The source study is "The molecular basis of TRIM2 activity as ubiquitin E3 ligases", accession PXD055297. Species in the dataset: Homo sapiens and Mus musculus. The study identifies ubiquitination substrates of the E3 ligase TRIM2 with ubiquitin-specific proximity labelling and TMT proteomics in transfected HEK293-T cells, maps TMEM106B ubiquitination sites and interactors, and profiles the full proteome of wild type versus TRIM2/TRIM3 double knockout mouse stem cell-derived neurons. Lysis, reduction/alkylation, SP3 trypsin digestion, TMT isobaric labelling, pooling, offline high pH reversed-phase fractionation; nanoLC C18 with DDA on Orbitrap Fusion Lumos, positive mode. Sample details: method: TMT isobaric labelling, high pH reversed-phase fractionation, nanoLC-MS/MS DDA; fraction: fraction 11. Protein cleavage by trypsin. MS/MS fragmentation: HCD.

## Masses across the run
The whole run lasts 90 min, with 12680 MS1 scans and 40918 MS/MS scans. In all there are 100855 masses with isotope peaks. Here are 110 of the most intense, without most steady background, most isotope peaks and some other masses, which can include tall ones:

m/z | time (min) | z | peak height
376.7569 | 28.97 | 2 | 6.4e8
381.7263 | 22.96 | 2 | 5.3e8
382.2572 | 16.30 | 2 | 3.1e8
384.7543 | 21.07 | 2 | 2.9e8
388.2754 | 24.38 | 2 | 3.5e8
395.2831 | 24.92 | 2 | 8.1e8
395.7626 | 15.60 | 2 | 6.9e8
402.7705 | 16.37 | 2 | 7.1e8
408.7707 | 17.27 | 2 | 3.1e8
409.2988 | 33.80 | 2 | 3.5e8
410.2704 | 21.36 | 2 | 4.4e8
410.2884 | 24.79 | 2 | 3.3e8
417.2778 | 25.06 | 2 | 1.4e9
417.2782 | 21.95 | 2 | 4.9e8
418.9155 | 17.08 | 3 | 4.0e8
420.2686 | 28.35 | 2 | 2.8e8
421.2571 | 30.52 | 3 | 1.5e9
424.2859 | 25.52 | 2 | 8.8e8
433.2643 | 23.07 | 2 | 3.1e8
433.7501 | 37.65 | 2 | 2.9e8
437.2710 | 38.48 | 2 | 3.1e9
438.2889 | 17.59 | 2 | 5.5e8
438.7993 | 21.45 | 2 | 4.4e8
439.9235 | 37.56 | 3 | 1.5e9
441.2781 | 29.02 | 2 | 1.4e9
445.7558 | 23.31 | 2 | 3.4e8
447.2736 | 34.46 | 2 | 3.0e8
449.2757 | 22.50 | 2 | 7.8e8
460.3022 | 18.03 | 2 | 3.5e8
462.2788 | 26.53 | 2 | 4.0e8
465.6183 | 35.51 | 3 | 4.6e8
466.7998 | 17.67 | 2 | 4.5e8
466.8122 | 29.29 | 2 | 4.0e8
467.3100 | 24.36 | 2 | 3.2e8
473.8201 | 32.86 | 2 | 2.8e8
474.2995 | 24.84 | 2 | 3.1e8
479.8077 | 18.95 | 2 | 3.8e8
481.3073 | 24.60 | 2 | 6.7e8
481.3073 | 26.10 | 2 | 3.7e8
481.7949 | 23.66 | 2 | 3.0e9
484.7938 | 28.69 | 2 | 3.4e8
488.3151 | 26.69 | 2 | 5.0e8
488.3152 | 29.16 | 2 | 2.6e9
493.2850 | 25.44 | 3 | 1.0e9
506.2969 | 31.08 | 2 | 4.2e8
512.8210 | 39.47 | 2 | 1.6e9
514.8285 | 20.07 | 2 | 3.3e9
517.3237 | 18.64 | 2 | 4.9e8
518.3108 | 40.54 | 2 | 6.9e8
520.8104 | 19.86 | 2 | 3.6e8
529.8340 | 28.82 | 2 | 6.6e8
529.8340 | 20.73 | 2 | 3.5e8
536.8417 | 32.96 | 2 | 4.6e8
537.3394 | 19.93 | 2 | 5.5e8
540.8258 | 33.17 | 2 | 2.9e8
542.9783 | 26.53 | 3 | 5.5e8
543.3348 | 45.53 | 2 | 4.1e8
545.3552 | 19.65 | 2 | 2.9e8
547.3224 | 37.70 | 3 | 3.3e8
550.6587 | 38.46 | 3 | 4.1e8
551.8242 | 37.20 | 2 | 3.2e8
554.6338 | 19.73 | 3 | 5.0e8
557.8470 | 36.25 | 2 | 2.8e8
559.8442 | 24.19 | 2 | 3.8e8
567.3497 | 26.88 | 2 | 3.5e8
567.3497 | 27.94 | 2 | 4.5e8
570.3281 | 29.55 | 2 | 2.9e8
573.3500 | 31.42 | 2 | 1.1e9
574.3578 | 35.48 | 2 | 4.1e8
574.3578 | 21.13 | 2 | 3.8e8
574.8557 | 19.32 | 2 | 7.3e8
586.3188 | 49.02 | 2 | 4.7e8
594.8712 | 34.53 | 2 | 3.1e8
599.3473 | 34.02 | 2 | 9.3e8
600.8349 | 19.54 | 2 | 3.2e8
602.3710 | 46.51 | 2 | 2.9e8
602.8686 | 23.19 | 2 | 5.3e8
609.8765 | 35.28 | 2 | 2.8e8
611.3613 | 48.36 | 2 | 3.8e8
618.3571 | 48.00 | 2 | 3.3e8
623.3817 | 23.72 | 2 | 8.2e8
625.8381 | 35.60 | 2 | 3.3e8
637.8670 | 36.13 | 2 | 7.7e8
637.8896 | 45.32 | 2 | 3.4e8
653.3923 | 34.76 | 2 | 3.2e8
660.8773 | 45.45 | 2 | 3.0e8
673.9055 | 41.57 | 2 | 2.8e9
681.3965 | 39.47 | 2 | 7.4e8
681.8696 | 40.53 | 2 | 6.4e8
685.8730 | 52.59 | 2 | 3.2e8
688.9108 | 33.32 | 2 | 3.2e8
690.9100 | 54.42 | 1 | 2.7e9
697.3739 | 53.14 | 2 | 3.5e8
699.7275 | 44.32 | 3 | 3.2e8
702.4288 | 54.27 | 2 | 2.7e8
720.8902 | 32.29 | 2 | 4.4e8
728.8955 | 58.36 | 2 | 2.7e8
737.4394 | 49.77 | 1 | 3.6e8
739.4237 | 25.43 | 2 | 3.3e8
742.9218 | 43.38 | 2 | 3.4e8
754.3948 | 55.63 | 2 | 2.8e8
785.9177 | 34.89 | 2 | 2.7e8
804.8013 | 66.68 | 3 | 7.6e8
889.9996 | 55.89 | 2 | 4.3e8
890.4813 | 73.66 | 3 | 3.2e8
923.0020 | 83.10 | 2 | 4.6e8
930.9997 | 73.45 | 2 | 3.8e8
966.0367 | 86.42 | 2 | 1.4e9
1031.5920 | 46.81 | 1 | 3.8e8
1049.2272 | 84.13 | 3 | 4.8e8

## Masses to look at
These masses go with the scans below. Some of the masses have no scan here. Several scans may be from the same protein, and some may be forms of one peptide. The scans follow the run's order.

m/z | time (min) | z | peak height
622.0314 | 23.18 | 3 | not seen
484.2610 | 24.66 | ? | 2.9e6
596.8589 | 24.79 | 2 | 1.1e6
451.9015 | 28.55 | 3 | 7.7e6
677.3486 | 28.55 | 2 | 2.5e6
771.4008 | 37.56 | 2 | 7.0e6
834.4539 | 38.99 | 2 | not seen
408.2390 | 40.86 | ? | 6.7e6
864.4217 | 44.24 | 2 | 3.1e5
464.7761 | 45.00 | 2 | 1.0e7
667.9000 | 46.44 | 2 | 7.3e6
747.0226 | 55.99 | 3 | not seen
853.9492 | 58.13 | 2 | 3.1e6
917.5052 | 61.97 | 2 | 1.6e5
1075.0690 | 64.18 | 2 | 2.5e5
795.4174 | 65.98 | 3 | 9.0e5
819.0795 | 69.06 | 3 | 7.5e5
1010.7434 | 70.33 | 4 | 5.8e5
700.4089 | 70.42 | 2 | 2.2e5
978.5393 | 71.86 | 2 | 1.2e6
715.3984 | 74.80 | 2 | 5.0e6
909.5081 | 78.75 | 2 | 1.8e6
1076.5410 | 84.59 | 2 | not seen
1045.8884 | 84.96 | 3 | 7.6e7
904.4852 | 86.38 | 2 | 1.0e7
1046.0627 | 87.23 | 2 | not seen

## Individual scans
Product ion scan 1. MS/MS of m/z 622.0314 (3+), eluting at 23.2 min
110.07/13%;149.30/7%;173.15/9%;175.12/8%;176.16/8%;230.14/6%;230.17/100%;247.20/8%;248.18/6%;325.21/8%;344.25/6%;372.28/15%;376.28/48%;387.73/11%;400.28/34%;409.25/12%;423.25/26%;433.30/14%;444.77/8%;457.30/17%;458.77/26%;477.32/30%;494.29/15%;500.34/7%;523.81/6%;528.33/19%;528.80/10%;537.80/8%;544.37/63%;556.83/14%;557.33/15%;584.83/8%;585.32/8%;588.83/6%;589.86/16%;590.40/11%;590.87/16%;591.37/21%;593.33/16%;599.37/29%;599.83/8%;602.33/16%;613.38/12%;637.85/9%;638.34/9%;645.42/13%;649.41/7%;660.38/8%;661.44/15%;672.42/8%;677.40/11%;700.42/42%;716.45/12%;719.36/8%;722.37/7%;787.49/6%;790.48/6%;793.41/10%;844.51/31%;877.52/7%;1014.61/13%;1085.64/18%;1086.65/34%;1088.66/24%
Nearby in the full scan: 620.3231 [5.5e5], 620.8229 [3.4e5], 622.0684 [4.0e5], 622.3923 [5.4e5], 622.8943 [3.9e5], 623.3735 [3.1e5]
Interpretation: [TMT6plex]-RPGHPAAASEALTK[TMT6plex]
Posterior probability: 99%
Peak identities: 376.28 (y1 +K[TMT6plex]), 477.32 (y2 +T), 590.40 (y3 +L), 661.44 (y4 +A), 790.48 (y5 +E), 877.52 (y6 +S), 677.40 (b4), 387.73 (b5^2 +P), 423.25 (b6^2 +A), 458.77 (b7^2 +A), 494.29 (b8^2 +A), 537.80 (b9^2 +S), 602.33 (b10^2 +E), 637.85 (b11^2 +A), 660.38 (b4-17), 528.80 (b9-18^2), 649.41 (a4), 110.07 (immonium H), 230.17 (tag ion), 638.34 (b11^2 iso1)

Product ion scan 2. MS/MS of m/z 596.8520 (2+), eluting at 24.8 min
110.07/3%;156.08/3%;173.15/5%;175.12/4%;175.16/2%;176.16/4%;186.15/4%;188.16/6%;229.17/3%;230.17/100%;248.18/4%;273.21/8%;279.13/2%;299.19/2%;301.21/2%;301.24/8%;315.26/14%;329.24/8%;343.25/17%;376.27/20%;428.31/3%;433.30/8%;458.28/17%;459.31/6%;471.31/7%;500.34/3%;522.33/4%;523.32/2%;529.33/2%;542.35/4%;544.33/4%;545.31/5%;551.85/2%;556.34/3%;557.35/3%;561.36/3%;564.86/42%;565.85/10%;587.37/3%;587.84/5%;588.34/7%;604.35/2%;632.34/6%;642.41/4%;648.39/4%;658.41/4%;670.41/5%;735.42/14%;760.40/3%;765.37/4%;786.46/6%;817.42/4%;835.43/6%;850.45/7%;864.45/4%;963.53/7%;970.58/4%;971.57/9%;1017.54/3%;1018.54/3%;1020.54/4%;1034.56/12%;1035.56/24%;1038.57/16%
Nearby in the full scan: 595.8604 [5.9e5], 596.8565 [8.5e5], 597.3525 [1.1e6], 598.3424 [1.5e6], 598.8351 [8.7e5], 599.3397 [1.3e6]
Interpretation: [TMT6plex]-LDSSQGK[TMT6plex]
Posterior probability: 99%
Peak identities: 376.27 (y1 +K[TMT6plex]), 433.30 (y2 +G), 561.36 (y3 +Q), 648.39 (y4 +S), 735.42 (y5 +S), 850.45 (y6 +D), 343.25 (b1 +[TMT6plex]-L), 458.28 (b2 +D), 545.31 (b3 +S), 632.34 (b4 +S), 760.40 (b5 +Q), 817.42 (b6 +G), 544.33 (y3-17), 315.26 (a1), 604.35 (a4), 587.84 (precursor-18^2), 588.34 (precursor-17^2), 230.17 (tag ion)

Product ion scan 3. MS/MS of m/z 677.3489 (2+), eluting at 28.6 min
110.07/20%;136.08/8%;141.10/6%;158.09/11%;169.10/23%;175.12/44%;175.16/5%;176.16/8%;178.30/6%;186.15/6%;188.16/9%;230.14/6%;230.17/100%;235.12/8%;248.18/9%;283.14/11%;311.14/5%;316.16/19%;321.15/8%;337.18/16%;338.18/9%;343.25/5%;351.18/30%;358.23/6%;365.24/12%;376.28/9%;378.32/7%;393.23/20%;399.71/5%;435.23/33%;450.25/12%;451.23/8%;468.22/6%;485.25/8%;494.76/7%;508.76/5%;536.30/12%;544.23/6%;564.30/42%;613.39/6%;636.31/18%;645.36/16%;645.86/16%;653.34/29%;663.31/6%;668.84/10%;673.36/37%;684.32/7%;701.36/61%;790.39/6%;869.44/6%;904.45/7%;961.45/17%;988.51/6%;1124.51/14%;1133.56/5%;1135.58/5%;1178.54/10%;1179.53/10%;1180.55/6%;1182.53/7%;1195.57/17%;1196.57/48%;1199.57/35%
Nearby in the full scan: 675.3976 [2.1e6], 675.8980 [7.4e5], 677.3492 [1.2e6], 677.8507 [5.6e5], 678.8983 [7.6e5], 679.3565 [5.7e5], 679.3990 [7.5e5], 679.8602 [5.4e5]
Interpretation: [TMT6plex]-YGNHPAFYR
Posterior probability: 99%
Peak identities: 175.12 (y1 +R), 338.18 (y2 +Y), 485.25 (y3 +F), 653.34 (y5 +PA), 790.39 (y6 +H), 904.45 (y7 +N), 961.45 (y8 +G), 393.23 (b1 +[TMT6plex]-Y), 450.25 (b2 +G), 564.30 (b3 +N), 701.36 (b4 +H), 351.18 (b4^2), 399.71 (b5^2 +P), 869.44 (b6 +A), 435.23 (b6^2), 508.76 (b7^2 +F), 158.09 (y1-17), 321.15 (y2-17), 468.22 (y3-17), 636.31 (y5-17), 365.24 (a1), 536.30 (a3), 673.36 (a4), 668.84 (precursor-17^2), 141.10 (internal-PA-28), 169.10 (internal-PA), 235.12 (internal-HP), 283.14 (internal-FY-28), 311.14 (internal-FY), 316.16 (internal-PAF), 110.07 (immonium H), 136.08 (immonium Y), 230.17 (tag ion)

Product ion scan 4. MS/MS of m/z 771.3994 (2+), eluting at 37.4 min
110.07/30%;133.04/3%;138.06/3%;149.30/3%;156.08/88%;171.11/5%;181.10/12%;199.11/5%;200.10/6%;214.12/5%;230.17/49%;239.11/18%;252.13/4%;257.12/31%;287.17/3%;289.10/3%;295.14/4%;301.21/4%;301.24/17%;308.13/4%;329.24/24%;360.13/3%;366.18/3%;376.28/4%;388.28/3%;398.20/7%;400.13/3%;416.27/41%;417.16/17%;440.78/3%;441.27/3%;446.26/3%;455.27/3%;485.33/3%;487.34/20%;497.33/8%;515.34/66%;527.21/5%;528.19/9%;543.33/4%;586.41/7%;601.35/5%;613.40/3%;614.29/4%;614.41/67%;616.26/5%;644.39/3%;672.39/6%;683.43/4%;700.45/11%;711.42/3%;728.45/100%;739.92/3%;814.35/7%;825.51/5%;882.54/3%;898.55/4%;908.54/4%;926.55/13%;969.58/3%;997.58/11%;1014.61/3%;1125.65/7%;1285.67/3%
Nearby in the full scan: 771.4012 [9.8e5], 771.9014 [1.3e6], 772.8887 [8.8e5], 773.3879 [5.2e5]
Interpretation: [TMT6plex]-VSVVNPTAQC[Carbamidomethyl]TH
Posterior probability: 99%
Peak identities: 156.08 (y1 +H), 257.12 (y2 +T), 417.16 (y3 +C[Carbamidomethyl]), 616.26 (y5 +AQ), 814.35 (y7 +PT), 329.24 (b1 +[TMT6plex]-V), 416.27 (b2 +S), 515.34 (b3 +V), 614.41 (b4 +V), 728.45 (b5 +N), 825.51 (b6 +P), 926.55 (b7 +T), 997.58 (b8 +A), 1125.65 (b9 +Q), 1285.67 (b10 +C[Carbamidomethyl]), 239.11 (y2-18), 527.21 (y4-18), 528.19 (y4-17), 497.33 (b3-18), 711.42 (b5-17), 908.54 (b7-18), 301.24 (a1), 388.28 (a2), 487.34 (a3), 586.41 (a4), 700.45 (a5), 898.55 (a7), 171.11 (internal-PT-28), 181.10 (internal-PT-18), 199.11 (internal-PT), 200.10 (internal-AQ), 214.12 (internal-VN), 289.10 (internal-QC[Carbamidomethyl]), 360.13 (internal-AQC[Carbamidomethyl]), 398.20 (internal-PTAQ), 110.07 (immonium H), 133.04 (immonium C(cam)), 230.17 (tag ion)

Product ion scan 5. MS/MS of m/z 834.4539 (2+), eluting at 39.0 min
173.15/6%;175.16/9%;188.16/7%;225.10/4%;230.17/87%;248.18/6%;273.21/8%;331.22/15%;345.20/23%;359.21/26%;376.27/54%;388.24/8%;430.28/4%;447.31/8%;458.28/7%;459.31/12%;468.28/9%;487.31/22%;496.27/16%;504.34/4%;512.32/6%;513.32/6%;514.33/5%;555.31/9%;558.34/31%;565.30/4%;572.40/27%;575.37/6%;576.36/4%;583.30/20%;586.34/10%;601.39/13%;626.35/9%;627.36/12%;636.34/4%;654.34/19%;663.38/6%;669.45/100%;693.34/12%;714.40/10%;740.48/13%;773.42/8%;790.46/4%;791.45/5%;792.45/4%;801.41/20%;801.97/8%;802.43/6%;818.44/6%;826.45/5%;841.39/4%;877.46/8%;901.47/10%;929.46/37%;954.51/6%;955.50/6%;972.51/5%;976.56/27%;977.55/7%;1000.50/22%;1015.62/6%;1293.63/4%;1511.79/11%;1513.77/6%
Interpretation: [TMT6plex]-DLQQYQSQ[Deamidated]AK[TMT6plex]
Posterior probability: 60%
Other candidates: [TMT6plex]-DLQQYQ[Deamidated]SQAK[TMT6plex] 30%
Peak identities (first sequence): 376.27 (y1 +K[TMT6plex]), 447.31 (y2 +A), 663.38 (y4 +SQ[Deamidated]), 954.51 (y6 +YQ), 345.20 (b1 +[TMT6plex]-D), 458.28 (b2 +L), 586.34 (b3 +Q), 714.40 (b4 +Q), 877.46 (b5 +Y), 430.28 (a2), 558.34 (a3), 230.17 (tag ion), 955.50 (y6 iso1)

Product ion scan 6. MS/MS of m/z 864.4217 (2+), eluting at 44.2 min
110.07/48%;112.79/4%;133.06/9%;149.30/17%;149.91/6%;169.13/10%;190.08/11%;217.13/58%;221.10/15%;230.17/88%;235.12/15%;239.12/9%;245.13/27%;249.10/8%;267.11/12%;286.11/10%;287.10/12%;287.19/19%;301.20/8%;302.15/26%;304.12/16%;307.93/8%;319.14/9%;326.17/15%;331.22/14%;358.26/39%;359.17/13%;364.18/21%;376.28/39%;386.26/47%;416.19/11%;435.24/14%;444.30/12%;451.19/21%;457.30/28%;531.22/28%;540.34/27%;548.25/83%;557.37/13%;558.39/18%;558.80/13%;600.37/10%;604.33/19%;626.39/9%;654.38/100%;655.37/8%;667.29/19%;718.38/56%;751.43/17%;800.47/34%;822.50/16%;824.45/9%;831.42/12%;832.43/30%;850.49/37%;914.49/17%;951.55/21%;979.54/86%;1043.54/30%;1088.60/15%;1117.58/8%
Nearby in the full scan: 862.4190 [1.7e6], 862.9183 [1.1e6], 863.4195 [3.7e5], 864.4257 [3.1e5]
Interpretation: [TMT6plex]-GVAM[Oxidation]NPVEHPFGGGN
Posterior probability: 99%
Peak identities: 133.06 (y1 +N), 190.08 (y2 +G), 304.12 (y4 +GG), 451.19 (y5 +F), 548.25 (y6 +P), 287.19 (b1 +[TMT6plex]-G), 386.26 (b2 +V), 457.30 (b3 +A), 604.33 (b4 +M[Oxidation]), 718.38 (b5 +N), 914.49 (b7 +PV), 1043.54 (b8 +E), 286.11 (y4-18), 287.10 (y4-17), 531.22 (y6-17), 540.34 (b4-64), 654.38 (b5-64), 751.43 (b6-64), 850.49 (b7-64), 979.54 (b8-64), 358.26 (a2), 832.43 (precursor-64^2), 302.15 (internal-PFG), 319.14 (internal-FGGG), 326.17 (internal-PVE), 359.17 (internal-PFGG), 416.19 (internal-PFGGG), 110.07 (immonium H), 230.17 (tag ion)

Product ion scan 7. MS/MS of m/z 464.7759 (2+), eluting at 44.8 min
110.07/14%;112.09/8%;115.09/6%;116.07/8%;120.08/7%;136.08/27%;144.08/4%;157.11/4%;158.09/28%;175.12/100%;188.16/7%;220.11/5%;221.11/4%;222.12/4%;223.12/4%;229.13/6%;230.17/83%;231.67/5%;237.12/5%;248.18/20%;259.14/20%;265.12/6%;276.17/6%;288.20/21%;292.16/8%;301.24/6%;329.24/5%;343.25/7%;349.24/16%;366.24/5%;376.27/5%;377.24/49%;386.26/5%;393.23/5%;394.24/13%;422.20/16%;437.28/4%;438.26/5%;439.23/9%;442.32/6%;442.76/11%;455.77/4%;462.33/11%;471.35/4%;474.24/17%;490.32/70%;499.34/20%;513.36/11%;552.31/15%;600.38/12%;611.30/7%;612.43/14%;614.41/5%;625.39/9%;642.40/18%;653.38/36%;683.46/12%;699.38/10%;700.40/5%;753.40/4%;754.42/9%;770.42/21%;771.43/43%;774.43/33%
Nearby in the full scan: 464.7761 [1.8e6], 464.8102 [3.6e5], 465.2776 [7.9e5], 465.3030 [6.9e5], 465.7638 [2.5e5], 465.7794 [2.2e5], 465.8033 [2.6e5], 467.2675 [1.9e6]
Interpretation: unassigned

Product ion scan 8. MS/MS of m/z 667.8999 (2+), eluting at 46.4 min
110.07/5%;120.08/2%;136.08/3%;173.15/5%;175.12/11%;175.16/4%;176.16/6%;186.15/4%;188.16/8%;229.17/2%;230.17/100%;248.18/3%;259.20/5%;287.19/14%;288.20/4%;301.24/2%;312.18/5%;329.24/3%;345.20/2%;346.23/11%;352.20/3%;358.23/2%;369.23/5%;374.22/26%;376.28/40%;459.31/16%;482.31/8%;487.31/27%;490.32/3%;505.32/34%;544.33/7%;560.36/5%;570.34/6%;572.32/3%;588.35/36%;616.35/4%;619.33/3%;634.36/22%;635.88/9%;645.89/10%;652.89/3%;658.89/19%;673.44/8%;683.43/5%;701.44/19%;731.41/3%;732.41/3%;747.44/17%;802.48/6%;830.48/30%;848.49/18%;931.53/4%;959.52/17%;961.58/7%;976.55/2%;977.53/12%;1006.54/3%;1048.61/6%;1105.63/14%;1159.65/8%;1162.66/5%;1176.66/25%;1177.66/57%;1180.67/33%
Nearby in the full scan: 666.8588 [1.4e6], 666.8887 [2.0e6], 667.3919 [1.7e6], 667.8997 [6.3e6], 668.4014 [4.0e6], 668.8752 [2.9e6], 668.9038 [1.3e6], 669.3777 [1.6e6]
Interpretation: [TMT6plex]-GSLTLEEK[TMT6plex]
Posterior probability: 99%
Peak identities: 376.28 (y1 +K[TMT6plex]), 505.32 (y2 +E), 634.36 (y3 +E), 747.44 (y4 +L), 848.49 (y5 +T), 961.58 (y6 +L), 1048.61 (y7 +S), 287.19 (b1 +[TMT6plex]-G), 374.22 (b2 +S), 487.31 (b3 +L), 588.35 (b4 +T), 701.44 (b5 +L), 830.48 (b6 +E), 959.52 (b7 +E), 616.35 (y3-18), 570.34 (b4-18), 683.43 (b5-18), 259.20 (a1), 346.23 (a2), 459.31 (a3), 560.36 (a4), 673.44 (a5), 802.48 (a6), 931.53 (a7), 658.89 (precursor-18^2), 230.17 (tag ion)

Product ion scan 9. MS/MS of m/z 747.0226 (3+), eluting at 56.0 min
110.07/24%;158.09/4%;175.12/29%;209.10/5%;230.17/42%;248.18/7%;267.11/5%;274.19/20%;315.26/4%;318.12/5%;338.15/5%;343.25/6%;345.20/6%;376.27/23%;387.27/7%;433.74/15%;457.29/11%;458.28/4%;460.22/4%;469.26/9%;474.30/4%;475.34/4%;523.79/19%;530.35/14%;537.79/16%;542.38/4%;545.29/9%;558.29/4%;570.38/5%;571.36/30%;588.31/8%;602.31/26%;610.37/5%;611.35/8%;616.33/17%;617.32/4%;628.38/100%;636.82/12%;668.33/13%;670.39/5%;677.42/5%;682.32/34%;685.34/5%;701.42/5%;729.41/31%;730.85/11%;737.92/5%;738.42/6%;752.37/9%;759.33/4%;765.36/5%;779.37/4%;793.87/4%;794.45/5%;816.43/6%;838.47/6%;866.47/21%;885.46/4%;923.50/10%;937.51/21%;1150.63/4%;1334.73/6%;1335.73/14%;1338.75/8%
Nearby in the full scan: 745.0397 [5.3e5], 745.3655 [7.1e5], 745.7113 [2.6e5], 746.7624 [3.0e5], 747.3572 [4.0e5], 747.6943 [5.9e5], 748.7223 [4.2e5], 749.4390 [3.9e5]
Interpretation: not identified

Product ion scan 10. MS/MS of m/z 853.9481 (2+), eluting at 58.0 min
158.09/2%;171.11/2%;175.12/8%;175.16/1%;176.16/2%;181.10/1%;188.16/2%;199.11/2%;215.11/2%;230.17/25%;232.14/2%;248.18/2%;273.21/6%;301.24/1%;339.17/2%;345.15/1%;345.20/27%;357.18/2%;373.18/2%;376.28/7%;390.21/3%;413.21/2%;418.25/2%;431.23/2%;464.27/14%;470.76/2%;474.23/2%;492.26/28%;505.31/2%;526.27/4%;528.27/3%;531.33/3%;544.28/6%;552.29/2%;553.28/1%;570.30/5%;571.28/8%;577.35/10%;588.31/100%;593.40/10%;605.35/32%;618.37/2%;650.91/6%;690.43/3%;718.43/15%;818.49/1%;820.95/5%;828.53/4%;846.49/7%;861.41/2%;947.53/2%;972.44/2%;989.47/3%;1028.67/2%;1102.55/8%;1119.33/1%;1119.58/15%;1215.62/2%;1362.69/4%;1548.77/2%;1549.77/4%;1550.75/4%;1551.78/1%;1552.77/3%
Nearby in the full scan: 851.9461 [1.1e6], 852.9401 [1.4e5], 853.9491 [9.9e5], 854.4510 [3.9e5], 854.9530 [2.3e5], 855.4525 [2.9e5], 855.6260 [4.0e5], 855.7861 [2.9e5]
Interpretation: [TMT6plex]-DFIIQTGDPTGTGR
Posterior probability: 99%
Peak identities: 175.12 (y1 +R), 232.14 (y2 +G), 390.21 (y4 +GT), 588.31 (y6 +PT), 861.41 (y9 +TGD), 989.47 (y10 +Q), 1102.55 (y11 +I), 1215.62 (y12 +I), 1362.69 (y13 +F), 345.20 (b1 +[TMT6plex]-D), 492.26 (b2 +F), 605.35 (b3 +I), 718.43 (b4 +I), 846.49 (b5 +Q), 947.53 (b6 +T), 1119.58 (b8 +GD), 158.09 (y1-17), 215.11 (y2-17), 373.18 (y4-17), 474.23 (y5-17), 570.30 (y6-18), 571.28 (y6-17), 972.44 (y10-17), 464.27 (a2), 577.35 (a3), 818.49 (a5), 171.11 (internal-PT-28), 181.10 (internal-PT-18), 199.11 (internal-PT), 357.18 (internal-PTGT), 230.17 (tag ion)

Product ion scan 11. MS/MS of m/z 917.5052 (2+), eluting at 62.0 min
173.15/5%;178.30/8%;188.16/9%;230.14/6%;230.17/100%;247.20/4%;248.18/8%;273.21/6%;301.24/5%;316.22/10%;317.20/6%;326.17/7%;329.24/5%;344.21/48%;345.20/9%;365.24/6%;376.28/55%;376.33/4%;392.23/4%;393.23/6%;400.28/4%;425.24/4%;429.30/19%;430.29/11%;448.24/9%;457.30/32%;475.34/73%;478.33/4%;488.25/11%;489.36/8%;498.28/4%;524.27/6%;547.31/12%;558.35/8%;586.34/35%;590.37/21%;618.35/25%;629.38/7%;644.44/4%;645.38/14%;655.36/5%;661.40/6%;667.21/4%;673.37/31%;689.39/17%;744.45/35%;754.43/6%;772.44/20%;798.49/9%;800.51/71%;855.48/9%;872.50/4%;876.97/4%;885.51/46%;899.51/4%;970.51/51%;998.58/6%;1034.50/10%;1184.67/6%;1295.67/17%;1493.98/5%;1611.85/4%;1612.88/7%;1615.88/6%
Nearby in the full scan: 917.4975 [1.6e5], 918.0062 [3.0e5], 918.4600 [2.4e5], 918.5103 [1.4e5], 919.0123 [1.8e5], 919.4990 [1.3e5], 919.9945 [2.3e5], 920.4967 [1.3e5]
Interpretation: [TMT6plex]-NIESVM[Oxidation]DPIDVK[TMT6plex]
Posterior probability: 99%
Peak identities: 376.28 (y1 +K[TMT6plex]), 475.34 (y2 +V), 590.37 (y3 +D), 800.51 (y5 +PI), 344.21 (b1 +[TMT6plex]-N), 457.30 (b2 +I), 586.34 (b3 +E), 673.37 (b4 +S), 772.44 (b5 +V), 1034.50 (b7 +M[Oxidation]D), 998.58 (y7-64), 1184.67 (y9-64), 655.36 (b4-18), 754.43 (b5-18), 855.48 (b6-64), 970.51 (b7-64), 1295.67 (b10-64), 316.22 (a1), 429.30 (a2), 558.35 (a3), 645.38 (a4), 744.45 (a5), 885.51 (precursor-64^2), 326.17 (internal-DPI), 230.17 (tag ion)

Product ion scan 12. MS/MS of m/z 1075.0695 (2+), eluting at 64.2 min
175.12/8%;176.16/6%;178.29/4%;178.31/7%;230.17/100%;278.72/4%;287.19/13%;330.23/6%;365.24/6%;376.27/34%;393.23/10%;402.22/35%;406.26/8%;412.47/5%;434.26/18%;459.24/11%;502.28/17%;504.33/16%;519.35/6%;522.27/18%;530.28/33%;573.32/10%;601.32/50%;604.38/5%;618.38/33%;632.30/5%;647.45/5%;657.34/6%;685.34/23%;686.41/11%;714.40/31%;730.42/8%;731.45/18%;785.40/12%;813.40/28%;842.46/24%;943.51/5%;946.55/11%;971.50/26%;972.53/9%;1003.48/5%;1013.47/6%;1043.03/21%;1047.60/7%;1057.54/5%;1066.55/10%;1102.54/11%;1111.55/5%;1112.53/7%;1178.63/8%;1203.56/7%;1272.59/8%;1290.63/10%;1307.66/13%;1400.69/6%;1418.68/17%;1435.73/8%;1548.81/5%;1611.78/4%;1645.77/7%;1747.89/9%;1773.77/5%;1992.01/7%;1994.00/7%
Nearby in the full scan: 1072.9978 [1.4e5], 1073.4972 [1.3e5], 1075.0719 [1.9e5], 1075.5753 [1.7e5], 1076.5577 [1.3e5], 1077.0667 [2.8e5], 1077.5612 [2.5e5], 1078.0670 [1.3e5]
Interpretation: [TMT6plex]-GDGAALQEMTSQINQK[TMT6plex]
Posterior probability: 99%
Peak identities: 376.27 (y1 +K[TMT6plex]), 504.33 (y2 +Q), 618.38 (y3 +N), 946.55 (y6 +SQI), 1047.60 (y7 +T), 1178.63 (y8 +M), 1435.73 (y10 +QE), 287.19 (b1 +[TMT6plex]-G), 402.22 (b2 +D), 459.24 (b3 +G), 530.28 (b4 +A), 601.32 (b5 +A), 714.40 (b6 +L), 842.46 (b7 +Q), 971.50 (b8 +E), 1102.54 (b9 +M), 1418.68 (b12 +TSQ), 502.28 (a4), 573.32 (a5), 1066.55 (precursor-17^2), 230.17 (tag ion)

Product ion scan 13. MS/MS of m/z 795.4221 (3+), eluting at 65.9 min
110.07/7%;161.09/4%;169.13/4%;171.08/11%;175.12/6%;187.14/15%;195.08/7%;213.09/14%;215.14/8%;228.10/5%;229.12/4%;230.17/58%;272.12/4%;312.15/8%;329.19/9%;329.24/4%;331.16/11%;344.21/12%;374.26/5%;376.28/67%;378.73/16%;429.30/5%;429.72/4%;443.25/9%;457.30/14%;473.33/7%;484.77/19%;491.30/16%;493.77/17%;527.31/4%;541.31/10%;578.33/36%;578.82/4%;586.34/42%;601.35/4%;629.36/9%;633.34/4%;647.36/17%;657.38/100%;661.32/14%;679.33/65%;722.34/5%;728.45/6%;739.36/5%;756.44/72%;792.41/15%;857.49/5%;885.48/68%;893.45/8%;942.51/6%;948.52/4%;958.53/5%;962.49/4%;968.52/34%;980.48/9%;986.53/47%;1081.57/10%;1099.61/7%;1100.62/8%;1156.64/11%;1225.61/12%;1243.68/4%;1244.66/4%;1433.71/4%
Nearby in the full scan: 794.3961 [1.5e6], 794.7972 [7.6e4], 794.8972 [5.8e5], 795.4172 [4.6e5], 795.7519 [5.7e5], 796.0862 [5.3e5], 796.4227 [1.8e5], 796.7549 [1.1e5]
Interpretation: unassigned

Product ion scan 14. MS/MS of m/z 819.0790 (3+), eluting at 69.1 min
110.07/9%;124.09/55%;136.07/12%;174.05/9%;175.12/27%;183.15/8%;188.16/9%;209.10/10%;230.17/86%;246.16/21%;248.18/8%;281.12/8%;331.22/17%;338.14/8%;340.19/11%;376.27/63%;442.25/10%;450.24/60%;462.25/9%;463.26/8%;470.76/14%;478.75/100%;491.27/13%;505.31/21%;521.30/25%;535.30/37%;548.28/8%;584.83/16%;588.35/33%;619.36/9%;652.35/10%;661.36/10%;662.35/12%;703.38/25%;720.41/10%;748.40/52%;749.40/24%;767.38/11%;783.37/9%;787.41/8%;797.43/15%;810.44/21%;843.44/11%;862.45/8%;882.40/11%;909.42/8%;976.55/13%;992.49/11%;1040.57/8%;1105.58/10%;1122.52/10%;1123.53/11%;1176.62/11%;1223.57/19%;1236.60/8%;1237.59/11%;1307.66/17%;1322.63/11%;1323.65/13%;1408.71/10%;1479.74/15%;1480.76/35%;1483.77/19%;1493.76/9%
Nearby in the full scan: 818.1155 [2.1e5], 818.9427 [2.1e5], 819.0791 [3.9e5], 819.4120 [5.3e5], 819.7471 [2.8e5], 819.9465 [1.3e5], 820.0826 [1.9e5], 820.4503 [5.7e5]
Interpretation: unidentified

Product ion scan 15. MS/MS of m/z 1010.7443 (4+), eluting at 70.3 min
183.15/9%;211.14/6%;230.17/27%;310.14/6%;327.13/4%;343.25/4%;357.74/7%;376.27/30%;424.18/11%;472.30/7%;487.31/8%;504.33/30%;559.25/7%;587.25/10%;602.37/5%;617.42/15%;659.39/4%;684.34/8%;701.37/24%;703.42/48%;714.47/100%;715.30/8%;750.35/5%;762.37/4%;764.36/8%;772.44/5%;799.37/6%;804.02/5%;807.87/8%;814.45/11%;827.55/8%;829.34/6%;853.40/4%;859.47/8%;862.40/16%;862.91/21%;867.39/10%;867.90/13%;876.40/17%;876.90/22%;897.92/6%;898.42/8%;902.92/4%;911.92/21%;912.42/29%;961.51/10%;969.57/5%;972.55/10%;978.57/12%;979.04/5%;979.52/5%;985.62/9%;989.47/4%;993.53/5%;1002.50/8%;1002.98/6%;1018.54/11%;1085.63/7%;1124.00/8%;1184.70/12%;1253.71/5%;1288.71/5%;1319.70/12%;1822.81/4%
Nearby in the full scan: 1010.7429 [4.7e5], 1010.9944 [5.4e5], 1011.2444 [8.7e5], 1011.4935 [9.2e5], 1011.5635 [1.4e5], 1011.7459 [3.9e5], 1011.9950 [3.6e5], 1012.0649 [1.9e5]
Interpretation: [TMT6plex]-LENDLFGPHDC[Carbamidomethyl]SHAPPDNYQNTSTDGTLPLQK[TMT6plex]
Posterior probability: 99%
Peak identities: 376.27 (y1 +K[TMT6plex]), 504.33 (y2 +Q), 617.42 (y3 +L), 714.47 (y4 +P), 357.74 (y4^2), 827.55 (y5 +L), 985.62 (y7 +GT), 343.25 (b1 +[TMT6plex]-L), 472.30 (b2 +E), 701.37 (b4 +ND), 814.45 (b5 +L), 961.51 (b6 +F), 1018.54 (b7 +G), 684.34 (b10^2 +PHD), 764.36 (b11^2 +C[Carbamidomethyl]), 807.87 (b12^2 +S), 876.40 (b13^2 +H), 911.92 (b14^2 +A), 487.31 (y2-17), 867.39 (b13-18^2), 867.90 (b13-17^2), 902.92 (b14-18^2), 183.15 (internal-LP-28), 211.14 (internal-LP), 310.14 (internal-PPD), 327.13 (internal-PDN), 424.18 (internal-PPDN), 587.25 (internal-PPDNY), 715.30 (internal-PPDNYQ), 230.17 (tag ion), 876.90 (b13^2 iso1), 912.42 (b14^2 iso1)

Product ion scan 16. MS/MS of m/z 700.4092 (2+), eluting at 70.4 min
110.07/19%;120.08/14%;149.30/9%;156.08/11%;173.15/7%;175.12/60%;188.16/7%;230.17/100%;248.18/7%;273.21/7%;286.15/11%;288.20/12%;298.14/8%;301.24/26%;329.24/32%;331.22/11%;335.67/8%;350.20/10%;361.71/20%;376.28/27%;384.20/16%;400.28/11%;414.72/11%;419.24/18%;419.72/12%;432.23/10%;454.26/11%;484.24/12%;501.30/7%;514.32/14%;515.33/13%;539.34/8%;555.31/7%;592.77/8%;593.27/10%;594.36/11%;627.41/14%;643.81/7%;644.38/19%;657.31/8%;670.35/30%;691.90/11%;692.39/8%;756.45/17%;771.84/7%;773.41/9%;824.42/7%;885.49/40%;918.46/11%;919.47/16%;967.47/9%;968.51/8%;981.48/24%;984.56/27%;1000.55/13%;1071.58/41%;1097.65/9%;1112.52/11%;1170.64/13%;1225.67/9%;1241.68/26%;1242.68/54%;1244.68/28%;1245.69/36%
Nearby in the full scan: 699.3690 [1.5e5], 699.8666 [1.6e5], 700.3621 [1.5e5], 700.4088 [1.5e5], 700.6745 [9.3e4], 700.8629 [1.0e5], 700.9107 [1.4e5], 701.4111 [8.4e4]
Interpretation: [TMT6plex]-VANIEEVLQR
Posterior probability: 99%
Peak identities: 175.12 (y1 +R), 515.33 (y4 +VLQ), 644.38 (y5 +E), 773.41 (y6 +E), 1000.55 (y8 +NI), 1071.58 (y9 +A), 329.24 (b1 +[TMT6plex]-V), 400.28 (b2 +A), 514.32 (b3 +N), 627.41 (b4 +I), 756.45 (b5 +E), 885.49 (b6 +E), 984.56 (b7 +V), 1097.65 (b8 +L), 286.15 (y2-17), 301.24 (a1), 691.90 (precursor-17^2), 230.17 (tag ion)

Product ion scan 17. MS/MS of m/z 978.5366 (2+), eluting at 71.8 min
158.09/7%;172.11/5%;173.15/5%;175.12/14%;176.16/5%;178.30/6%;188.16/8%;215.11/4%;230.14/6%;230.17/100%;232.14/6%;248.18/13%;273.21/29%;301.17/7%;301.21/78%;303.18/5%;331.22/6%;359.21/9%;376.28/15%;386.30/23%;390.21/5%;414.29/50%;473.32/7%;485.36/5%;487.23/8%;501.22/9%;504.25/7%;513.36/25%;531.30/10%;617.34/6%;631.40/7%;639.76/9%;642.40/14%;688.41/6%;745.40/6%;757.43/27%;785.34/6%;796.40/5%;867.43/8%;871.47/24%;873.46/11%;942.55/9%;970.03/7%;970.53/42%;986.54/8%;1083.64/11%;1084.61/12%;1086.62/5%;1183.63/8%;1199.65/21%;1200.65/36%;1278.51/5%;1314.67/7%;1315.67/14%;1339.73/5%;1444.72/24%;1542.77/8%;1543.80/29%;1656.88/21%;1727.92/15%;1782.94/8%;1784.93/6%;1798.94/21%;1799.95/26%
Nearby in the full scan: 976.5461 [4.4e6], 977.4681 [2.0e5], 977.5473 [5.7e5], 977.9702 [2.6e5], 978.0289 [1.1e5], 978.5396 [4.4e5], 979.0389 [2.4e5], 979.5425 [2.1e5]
Interpretation: [TMT6plex]-AIVEDNVIQQLNSAGR
Posterior probability: 99%
Peak identities: 175.12 (y1 +R), 232.14 (y2 +G), 303.18 (y3 +A), 390.21 (y4 +S), 504.25 (y5 +N), 617.34 (y6 +L), 745.40 (y7 +Q), 873.46 (y8 +Q), 986.54 (y9 +I), 1199.65 (y11 +NV), 1314.67 (y12 +D), 1542.77 (y14 +VE), 301.21 (b1 +[TMT6plex]-A), 414.29 (b2 +I), 513.36 (b3 +V), 642.40 (b4 +E), 757.43 (b5 +D), 871.47 (b6 +N), 970.53 (b7 +V), 1083.64 (b8 +I), 1339.73 (b10 +QQ), 158.09 (y1-17), 215.11 (y2-17), 487.23 (y5-17), 273.21 (a1), 386.30 (a2), 485.36 (a3), 942.55 (a7), 970.03 (precursor-17^2), 230.17 (tag ion)

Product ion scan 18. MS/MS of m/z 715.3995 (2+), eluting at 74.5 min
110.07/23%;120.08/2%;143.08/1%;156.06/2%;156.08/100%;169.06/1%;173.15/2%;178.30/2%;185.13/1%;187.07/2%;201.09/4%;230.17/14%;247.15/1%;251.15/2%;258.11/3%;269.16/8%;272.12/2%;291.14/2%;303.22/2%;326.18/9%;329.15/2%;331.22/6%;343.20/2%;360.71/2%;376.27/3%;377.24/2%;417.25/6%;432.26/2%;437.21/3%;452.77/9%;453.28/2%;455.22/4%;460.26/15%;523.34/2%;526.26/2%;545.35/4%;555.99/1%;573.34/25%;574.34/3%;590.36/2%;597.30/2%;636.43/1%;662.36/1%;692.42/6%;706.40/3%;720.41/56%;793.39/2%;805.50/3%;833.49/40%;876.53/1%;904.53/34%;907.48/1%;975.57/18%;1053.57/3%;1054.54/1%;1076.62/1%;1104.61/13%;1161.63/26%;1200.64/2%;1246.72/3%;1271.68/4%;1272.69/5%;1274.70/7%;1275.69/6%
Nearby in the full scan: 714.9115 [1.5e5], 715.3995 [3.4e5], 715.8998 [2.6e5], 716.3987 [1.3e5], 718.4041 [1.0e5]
Interpretation: [TMT6plex]-TELFIAAEGIH
Posterior probability: 99%
Peak identities: 156.08 (y1 +H), 269.16 (y2 +I), 326.18 (y3 +G), 455.22 (y4 +E), 526.26 (y5 +A), 597.30 (y6 +A), 331.22 (b1 +[TMT6plex]-T), 460.26 (b2 +E), 573.34 (b3 +L), 720.41 (b4 +F), 833.49 (b5 +I), 904.53 (b6 +A), 975.57 (b7 +A), 1104.61 (b8 +E), 1161.63 (b9 +G), 1274.70 (b10 +I), 251.15 (y2-18), 437.21 (y4-18), 303.22 (a1), 432.26 (a2), 545.35 (a3), 692.42 (a4), 805.50 (a5), 876.53 (a6), 1076.62 (a8), 1246.72 (a10), 143.08 (internal-AA), 169.06 (internal-EG-18), 185.13 (internal-IA), 187.07 (internal-EG), 201.09 (internal-AE), 258.11 (internal-AEG), 272.12 (internal-AAE), 329.15 (internal-AAEG), 110.07 (immonium H), 120.08 (immonium F), 230.17 (tag ion)

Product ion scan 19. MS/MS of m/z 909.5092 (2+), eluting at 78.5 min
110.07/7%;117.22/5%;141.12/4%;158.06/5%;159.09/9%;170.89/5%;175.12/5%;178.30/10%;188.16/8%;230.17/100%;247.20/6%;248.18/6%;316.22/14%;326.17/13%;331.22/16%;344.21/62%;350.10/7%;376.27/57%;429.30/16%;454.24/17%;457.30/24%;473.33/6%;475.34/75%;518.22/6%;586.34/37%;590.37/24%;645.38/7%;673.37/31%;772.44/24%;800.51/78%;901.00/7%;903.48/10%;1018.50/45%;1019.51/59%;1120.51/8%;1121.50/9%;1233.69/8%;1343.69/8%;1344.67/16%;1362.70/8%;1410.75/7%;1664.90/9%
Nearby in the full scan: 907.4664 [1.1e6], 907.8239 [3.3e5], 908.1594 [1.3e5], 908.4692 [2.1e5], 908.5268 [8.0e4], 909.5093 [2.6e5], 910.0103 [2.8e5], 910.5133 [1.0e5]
Compared with scan 11, this peptide measures about 15.99 Da lighter. Recurring here: that scan's b2, b3, b4, b5, y1, y2, y3 and y5. Moved by the same mass: scan 11's b7 to 1018.50.
Interpretation: [TMT6plex]-NIESVMDPIDVK[TMT6plex]
Posterior probability: 99%
Peak identities: 376.27 (y1 +K[TMT6plex]), 475.34 (y2 +V), 590.37 (y3 +D), 800.51 (y5 +PI), 344.21 (b1 +[TMT6plex]-N), 457.30 (b2 +I), 586.34 (b3 +E), 673.37 (b4 +S), 772.44 (b5 +V), 903.48 (b6 +M), 1018.50 (b7 +D), 316.22 (a1), 429.30 (a2), 901.00 (precursor-17^2), 326.17 (internal-DPI), 230.17 (tag ion)

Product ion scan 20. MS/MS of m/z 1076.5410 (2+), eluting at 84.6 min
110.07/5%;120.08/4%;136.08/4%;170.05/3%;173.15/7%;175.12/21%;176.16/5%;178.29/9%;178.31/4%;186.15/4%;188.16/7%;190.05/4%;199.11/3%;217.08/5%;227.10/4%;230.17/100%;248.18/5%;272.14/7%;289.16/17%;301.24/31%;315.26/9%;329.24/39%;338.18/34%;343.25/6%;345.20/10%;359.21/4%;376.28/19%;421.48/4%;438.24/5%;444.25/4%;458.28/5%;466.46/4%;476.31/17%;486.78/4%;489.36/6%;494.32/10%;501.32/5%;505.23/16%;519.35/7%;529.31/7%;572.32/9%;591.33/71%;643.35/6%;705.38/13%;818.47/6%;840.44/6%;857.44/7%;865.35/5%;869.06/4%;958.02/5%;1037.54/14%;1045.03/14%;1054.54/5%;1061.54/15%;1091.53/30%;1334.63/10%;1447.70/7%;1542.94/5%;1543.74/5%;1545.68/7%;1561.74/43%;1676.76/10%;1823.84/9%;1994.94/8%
Interpretation: [TMT6plex]-VFN[Deamidated]NIGADLLSGSESENR
Posterior probability: 99%
Peak identities: 175.12 (y1 +R), 289.16 (y2 +N), 505.23 (y4 +SE), 1091.53 (y10), 1447.70 (y14), 1561.74 (y15 +N), 1676.76 (y16 +N[Deamidated]), 1823.84 (y17 +F), 329.24 (b1 +[TMT6plex]-V), 476.31 (b2 +F), 591.33 (b3 +N[Deamidated]), 705.38 (b4 +N), 818.47 (b5 +I), 1061.54 (b8 +GAD), 272.14 (y2-17), 1543.74 (y15-18), 301.24 (a1), 217.08 (internal-SE), 120.08 (immonium F), 230.17 (tag ion)

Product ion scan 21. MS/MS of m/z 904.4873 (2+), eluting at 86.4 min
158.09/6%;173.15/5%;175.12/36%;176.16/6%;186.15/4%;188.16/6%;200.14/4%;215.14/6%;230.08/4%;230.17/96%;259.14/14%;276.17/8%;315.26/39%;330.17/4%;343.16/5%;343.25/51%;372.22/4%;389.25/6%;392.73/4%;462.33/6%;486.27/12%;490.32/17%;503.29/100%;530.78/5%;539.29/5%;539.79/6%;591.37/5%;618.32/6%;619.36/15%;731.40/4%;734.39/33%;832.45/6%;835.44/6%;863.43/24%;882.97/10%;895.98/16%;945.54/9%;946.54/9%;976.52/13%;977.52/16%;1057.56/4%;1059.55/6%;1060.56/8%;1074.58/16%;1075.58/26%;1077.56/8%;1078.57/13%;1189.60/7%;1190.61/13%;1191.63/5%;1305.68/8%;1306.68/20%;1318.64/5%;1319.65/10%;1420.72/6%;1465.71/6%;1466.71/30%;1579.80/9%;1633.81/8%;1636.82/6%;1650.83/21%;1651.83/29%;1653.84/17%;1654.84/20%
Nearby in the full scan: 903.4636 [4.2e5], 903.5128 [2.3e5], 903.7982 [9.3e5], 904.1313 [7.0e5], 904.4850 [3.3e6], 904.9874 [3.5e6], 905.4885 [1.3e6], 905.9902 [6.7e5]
Interpretation: [TMT6plex]-LFEDELTLDNLTR
Posterior probability: 99%
Peak identities: 175.12 (y1 +R), 276.17 (y2 +T), 389.25 (y3 +L), 503.29 (y4 +N), 618.32 (y5 +D), 731.40 (y6 +L), 832.45 (y7 +T), 945.54 (y8 +L), 1074.58 (y9 +E), 1189.60 (y10 +D), 1318.64 (y11 +E), 1465.71 (y12 +F), 343.25 (b1 +[TMT6plex]-L), 490.32 (b2 +F), 619.36 (b3 +E), 734.39 (b4 +D), 863.43 (b5 +E), 976.52 (b6 +L), 1077.56 (b7 +T), 1305.68 (b9 +LD), 158.09 (y1-17), 259.14 (y2-17), 372.22 (y3-17), 486.27 (y4-17), 1059.55 (b7-18), 315.26 (a1), 462.33 (a2), 591.37 (a3), 835.44 (a5), 215.14 (internal-LT), 230.08 (internal-DN), 330.17 (internal-TLD), 343.16 (internal-LDN), 230.17 (tag ion), 946.54 (y8 iso1), 977.52 (b6 iso1)

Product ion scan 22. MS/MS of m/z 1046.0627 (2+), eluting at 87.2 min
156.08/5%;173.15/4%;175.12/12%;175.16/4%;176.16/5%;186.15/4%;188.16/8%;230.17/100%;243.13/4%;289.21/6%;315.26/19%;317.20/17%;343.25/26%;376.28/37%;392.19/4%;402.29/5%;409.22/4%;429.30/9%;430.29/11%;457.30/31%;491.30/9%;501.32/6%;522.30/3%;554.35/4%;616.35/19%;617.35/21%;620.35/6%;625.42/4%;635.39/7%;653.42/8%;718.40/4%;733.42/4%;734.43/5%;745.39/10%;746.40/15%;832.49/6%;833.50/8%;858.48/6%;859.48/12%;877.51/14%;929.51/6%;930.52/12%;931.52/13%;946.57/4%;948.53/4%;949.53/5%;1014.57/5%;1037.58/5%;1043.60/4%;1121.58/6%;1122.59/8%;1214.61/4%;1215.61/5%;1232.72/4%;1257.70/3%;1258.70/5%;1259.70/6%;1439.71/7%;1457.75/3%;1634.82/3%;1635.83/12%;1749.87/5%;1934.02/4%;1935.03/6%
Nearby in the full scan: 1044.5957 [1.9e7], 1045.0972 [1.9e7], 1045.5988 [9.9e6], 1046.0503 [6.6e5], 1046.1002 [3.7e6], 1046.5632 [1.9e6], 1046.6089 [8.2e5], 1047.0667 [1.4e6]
Interpretation: [TMT6plex]-LNPVTTDEDLEIIFSR
Posterior probability: 99%
Peak identities: 175.12 (y1 +R), 409.22 (y3 +FS), 522.30 (y4 +I), 635.39 (y5 +I), 877.51 (y7 +LE), 1121.58 (y9 +ED), 1634.82 (y14), 343.25 (b1 +[TMT6plex]-L), 457.30 (b2 +N), 554.35 (b3 +P), 653.42 (b4 +V), 1214.61 (b9), 392.19 (y3-17), 1439.71 (b11-17), 315.26 (a1), 429.30 (a2), 625.42 (a4), 230.17 (tag ion), 1215.61 (b9 iso1)
Probable second peptide in the scan: [TMT6plex]-SLADELALVDVLEDK[TMT6plex] (2+), giving 376.28 (y1), 430.29 (b2), 491.30 (y2), 501.32 (b3), 616.35 (b4), 620.35 (y3), 745.39 (b5), 832.49 (y5), 858.48 (b6), 929.51 (b7)

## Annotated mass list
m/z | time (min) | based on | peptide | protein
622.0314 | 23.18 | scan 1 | [TMT6plex]-RPGHPAAASEALTK[TMT6plex] | Lcor
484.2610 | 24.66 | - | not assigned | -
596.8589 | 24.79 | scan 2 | [TMT6plex]-LDSSQGK[TMT6plex] | Lcor
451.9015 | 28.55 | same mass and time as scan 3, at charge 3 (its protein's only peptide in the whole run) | [TMT6plex]-YGNHPAFYR | Manea (rests on one peptide)
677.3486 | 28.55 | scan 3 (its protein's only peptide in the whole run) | [TMT6plex]-YGNHPAFYR | Manea (rests on one peptide)
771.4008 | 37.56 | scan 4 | [TMT6plex]-VSVVNPTAQC[Carbamidomethyl]TH | Gpc4
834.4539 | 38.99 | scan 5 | [TMT6plex]-DLQQYQSQ[Deamidated]AK[TMT6plex] (site uncertain) | Sec22b
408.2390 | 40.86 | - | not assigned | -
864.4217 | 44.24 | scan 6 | [TMT6plex]-GVAM[Oxidation]NPVEHPFGGGN | Rpl8
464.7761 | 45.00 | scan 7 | not assigned | -
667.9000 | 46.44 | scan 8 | [TMT6plex]-GSLTLEEK[TMT6plex] | Scyl2
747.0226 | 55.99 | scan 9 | not assigned | -
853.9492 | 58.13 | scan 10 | [TMT6plex]-DFIIQTGDPTGTGR | Ppil4
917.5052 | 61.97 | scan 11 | [TMT6plex]-NIESVM[Oxidation]DPIDVK[TMT6plex] | Gpc4 (or a close relative)
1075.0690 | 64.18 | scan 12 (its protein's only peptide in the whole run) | [TMT6plex]-GDGAALQEMTSQINQK[TMT6plex] | Tsr2 (rests on one peptide)
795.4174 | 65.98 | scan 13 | not assigned | -
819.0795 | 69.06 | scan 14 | not assigned | -
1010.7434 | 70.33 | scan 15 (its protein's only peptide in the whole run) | [TMT6plex]-LENDLFGPHDC[Carbamidomethyl]SHAPPDNYQNTSTDGTLPLQK[TMT6plex] | Exosc10 (rests on one peptide)
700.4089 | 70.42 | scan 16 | [TMT6plex]-VANIEEVLQR | Sec22b
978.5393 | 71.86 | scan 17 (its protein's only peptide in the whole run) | [TMT6plex]-AIVEDNVIQQLNSAGR | Pigo (rests on one peptide)
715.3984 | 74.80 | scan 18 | [TMT6plex]-TELFIAAEGIH | Rpl8
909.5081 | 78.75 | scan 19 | [TMT6plex]-NIESVMDPIDVK[TMT6plex] | Gpc4 (or a close relative)
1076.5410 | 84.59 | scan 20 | [TMT6plex]-VFN[Deamidated]NIGADLLSGSESENR | Scyl2
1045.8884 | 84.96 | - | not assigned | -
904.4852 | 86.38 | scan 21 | [TMT6plex]-LFEDELTLDNLTR | Letm1
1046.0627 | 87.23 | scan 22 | [TMT6plex]-LNPVTTDEDLEIIFSR | Ppil4

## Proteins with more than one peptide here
- Scans 1 and 2: 2 peptides of Ligand dependent nuclear receptor corepressor (Lcor, A0A571BF12). These scans cover residues 1617-1630 and 1683-1689 of its 1696 residues.
- Scans 4, 11 and 19: 2 peptides of Glypican-4 (Gpc4, P51655). These scans cover residues 235-246 and 307-318 of its 557 residues. 1 of the peptides could also come from a close relative.
- Scans 5 and 16: 2 peptides of Vesicle-trafficking protein SEC22b (Sec22b, O08547). These scans cover residues 29-38 and 150-159 of its 215 residues.
- Scans 6 and 18: 2 peptides of Large ribosomal subunit protein uL2 (Rpl8, P62918). These scans cover residues 73-83 and 201-215 of its 257 residues.
- Scans 8 and 20: 2 peptides of SCY1-like protein 2 (Scyl2, Q8CFE4). These scans cover residues 648-665 and 676-683 of its 930 residues.
- Scans 10 and 22: 2 peptides of Peptidyl-prolyl cis-trans isomerase-like 4 (Ppil4, Q9CXG3). These scans cover residues 48-61 and 247-262 of its 492 residues.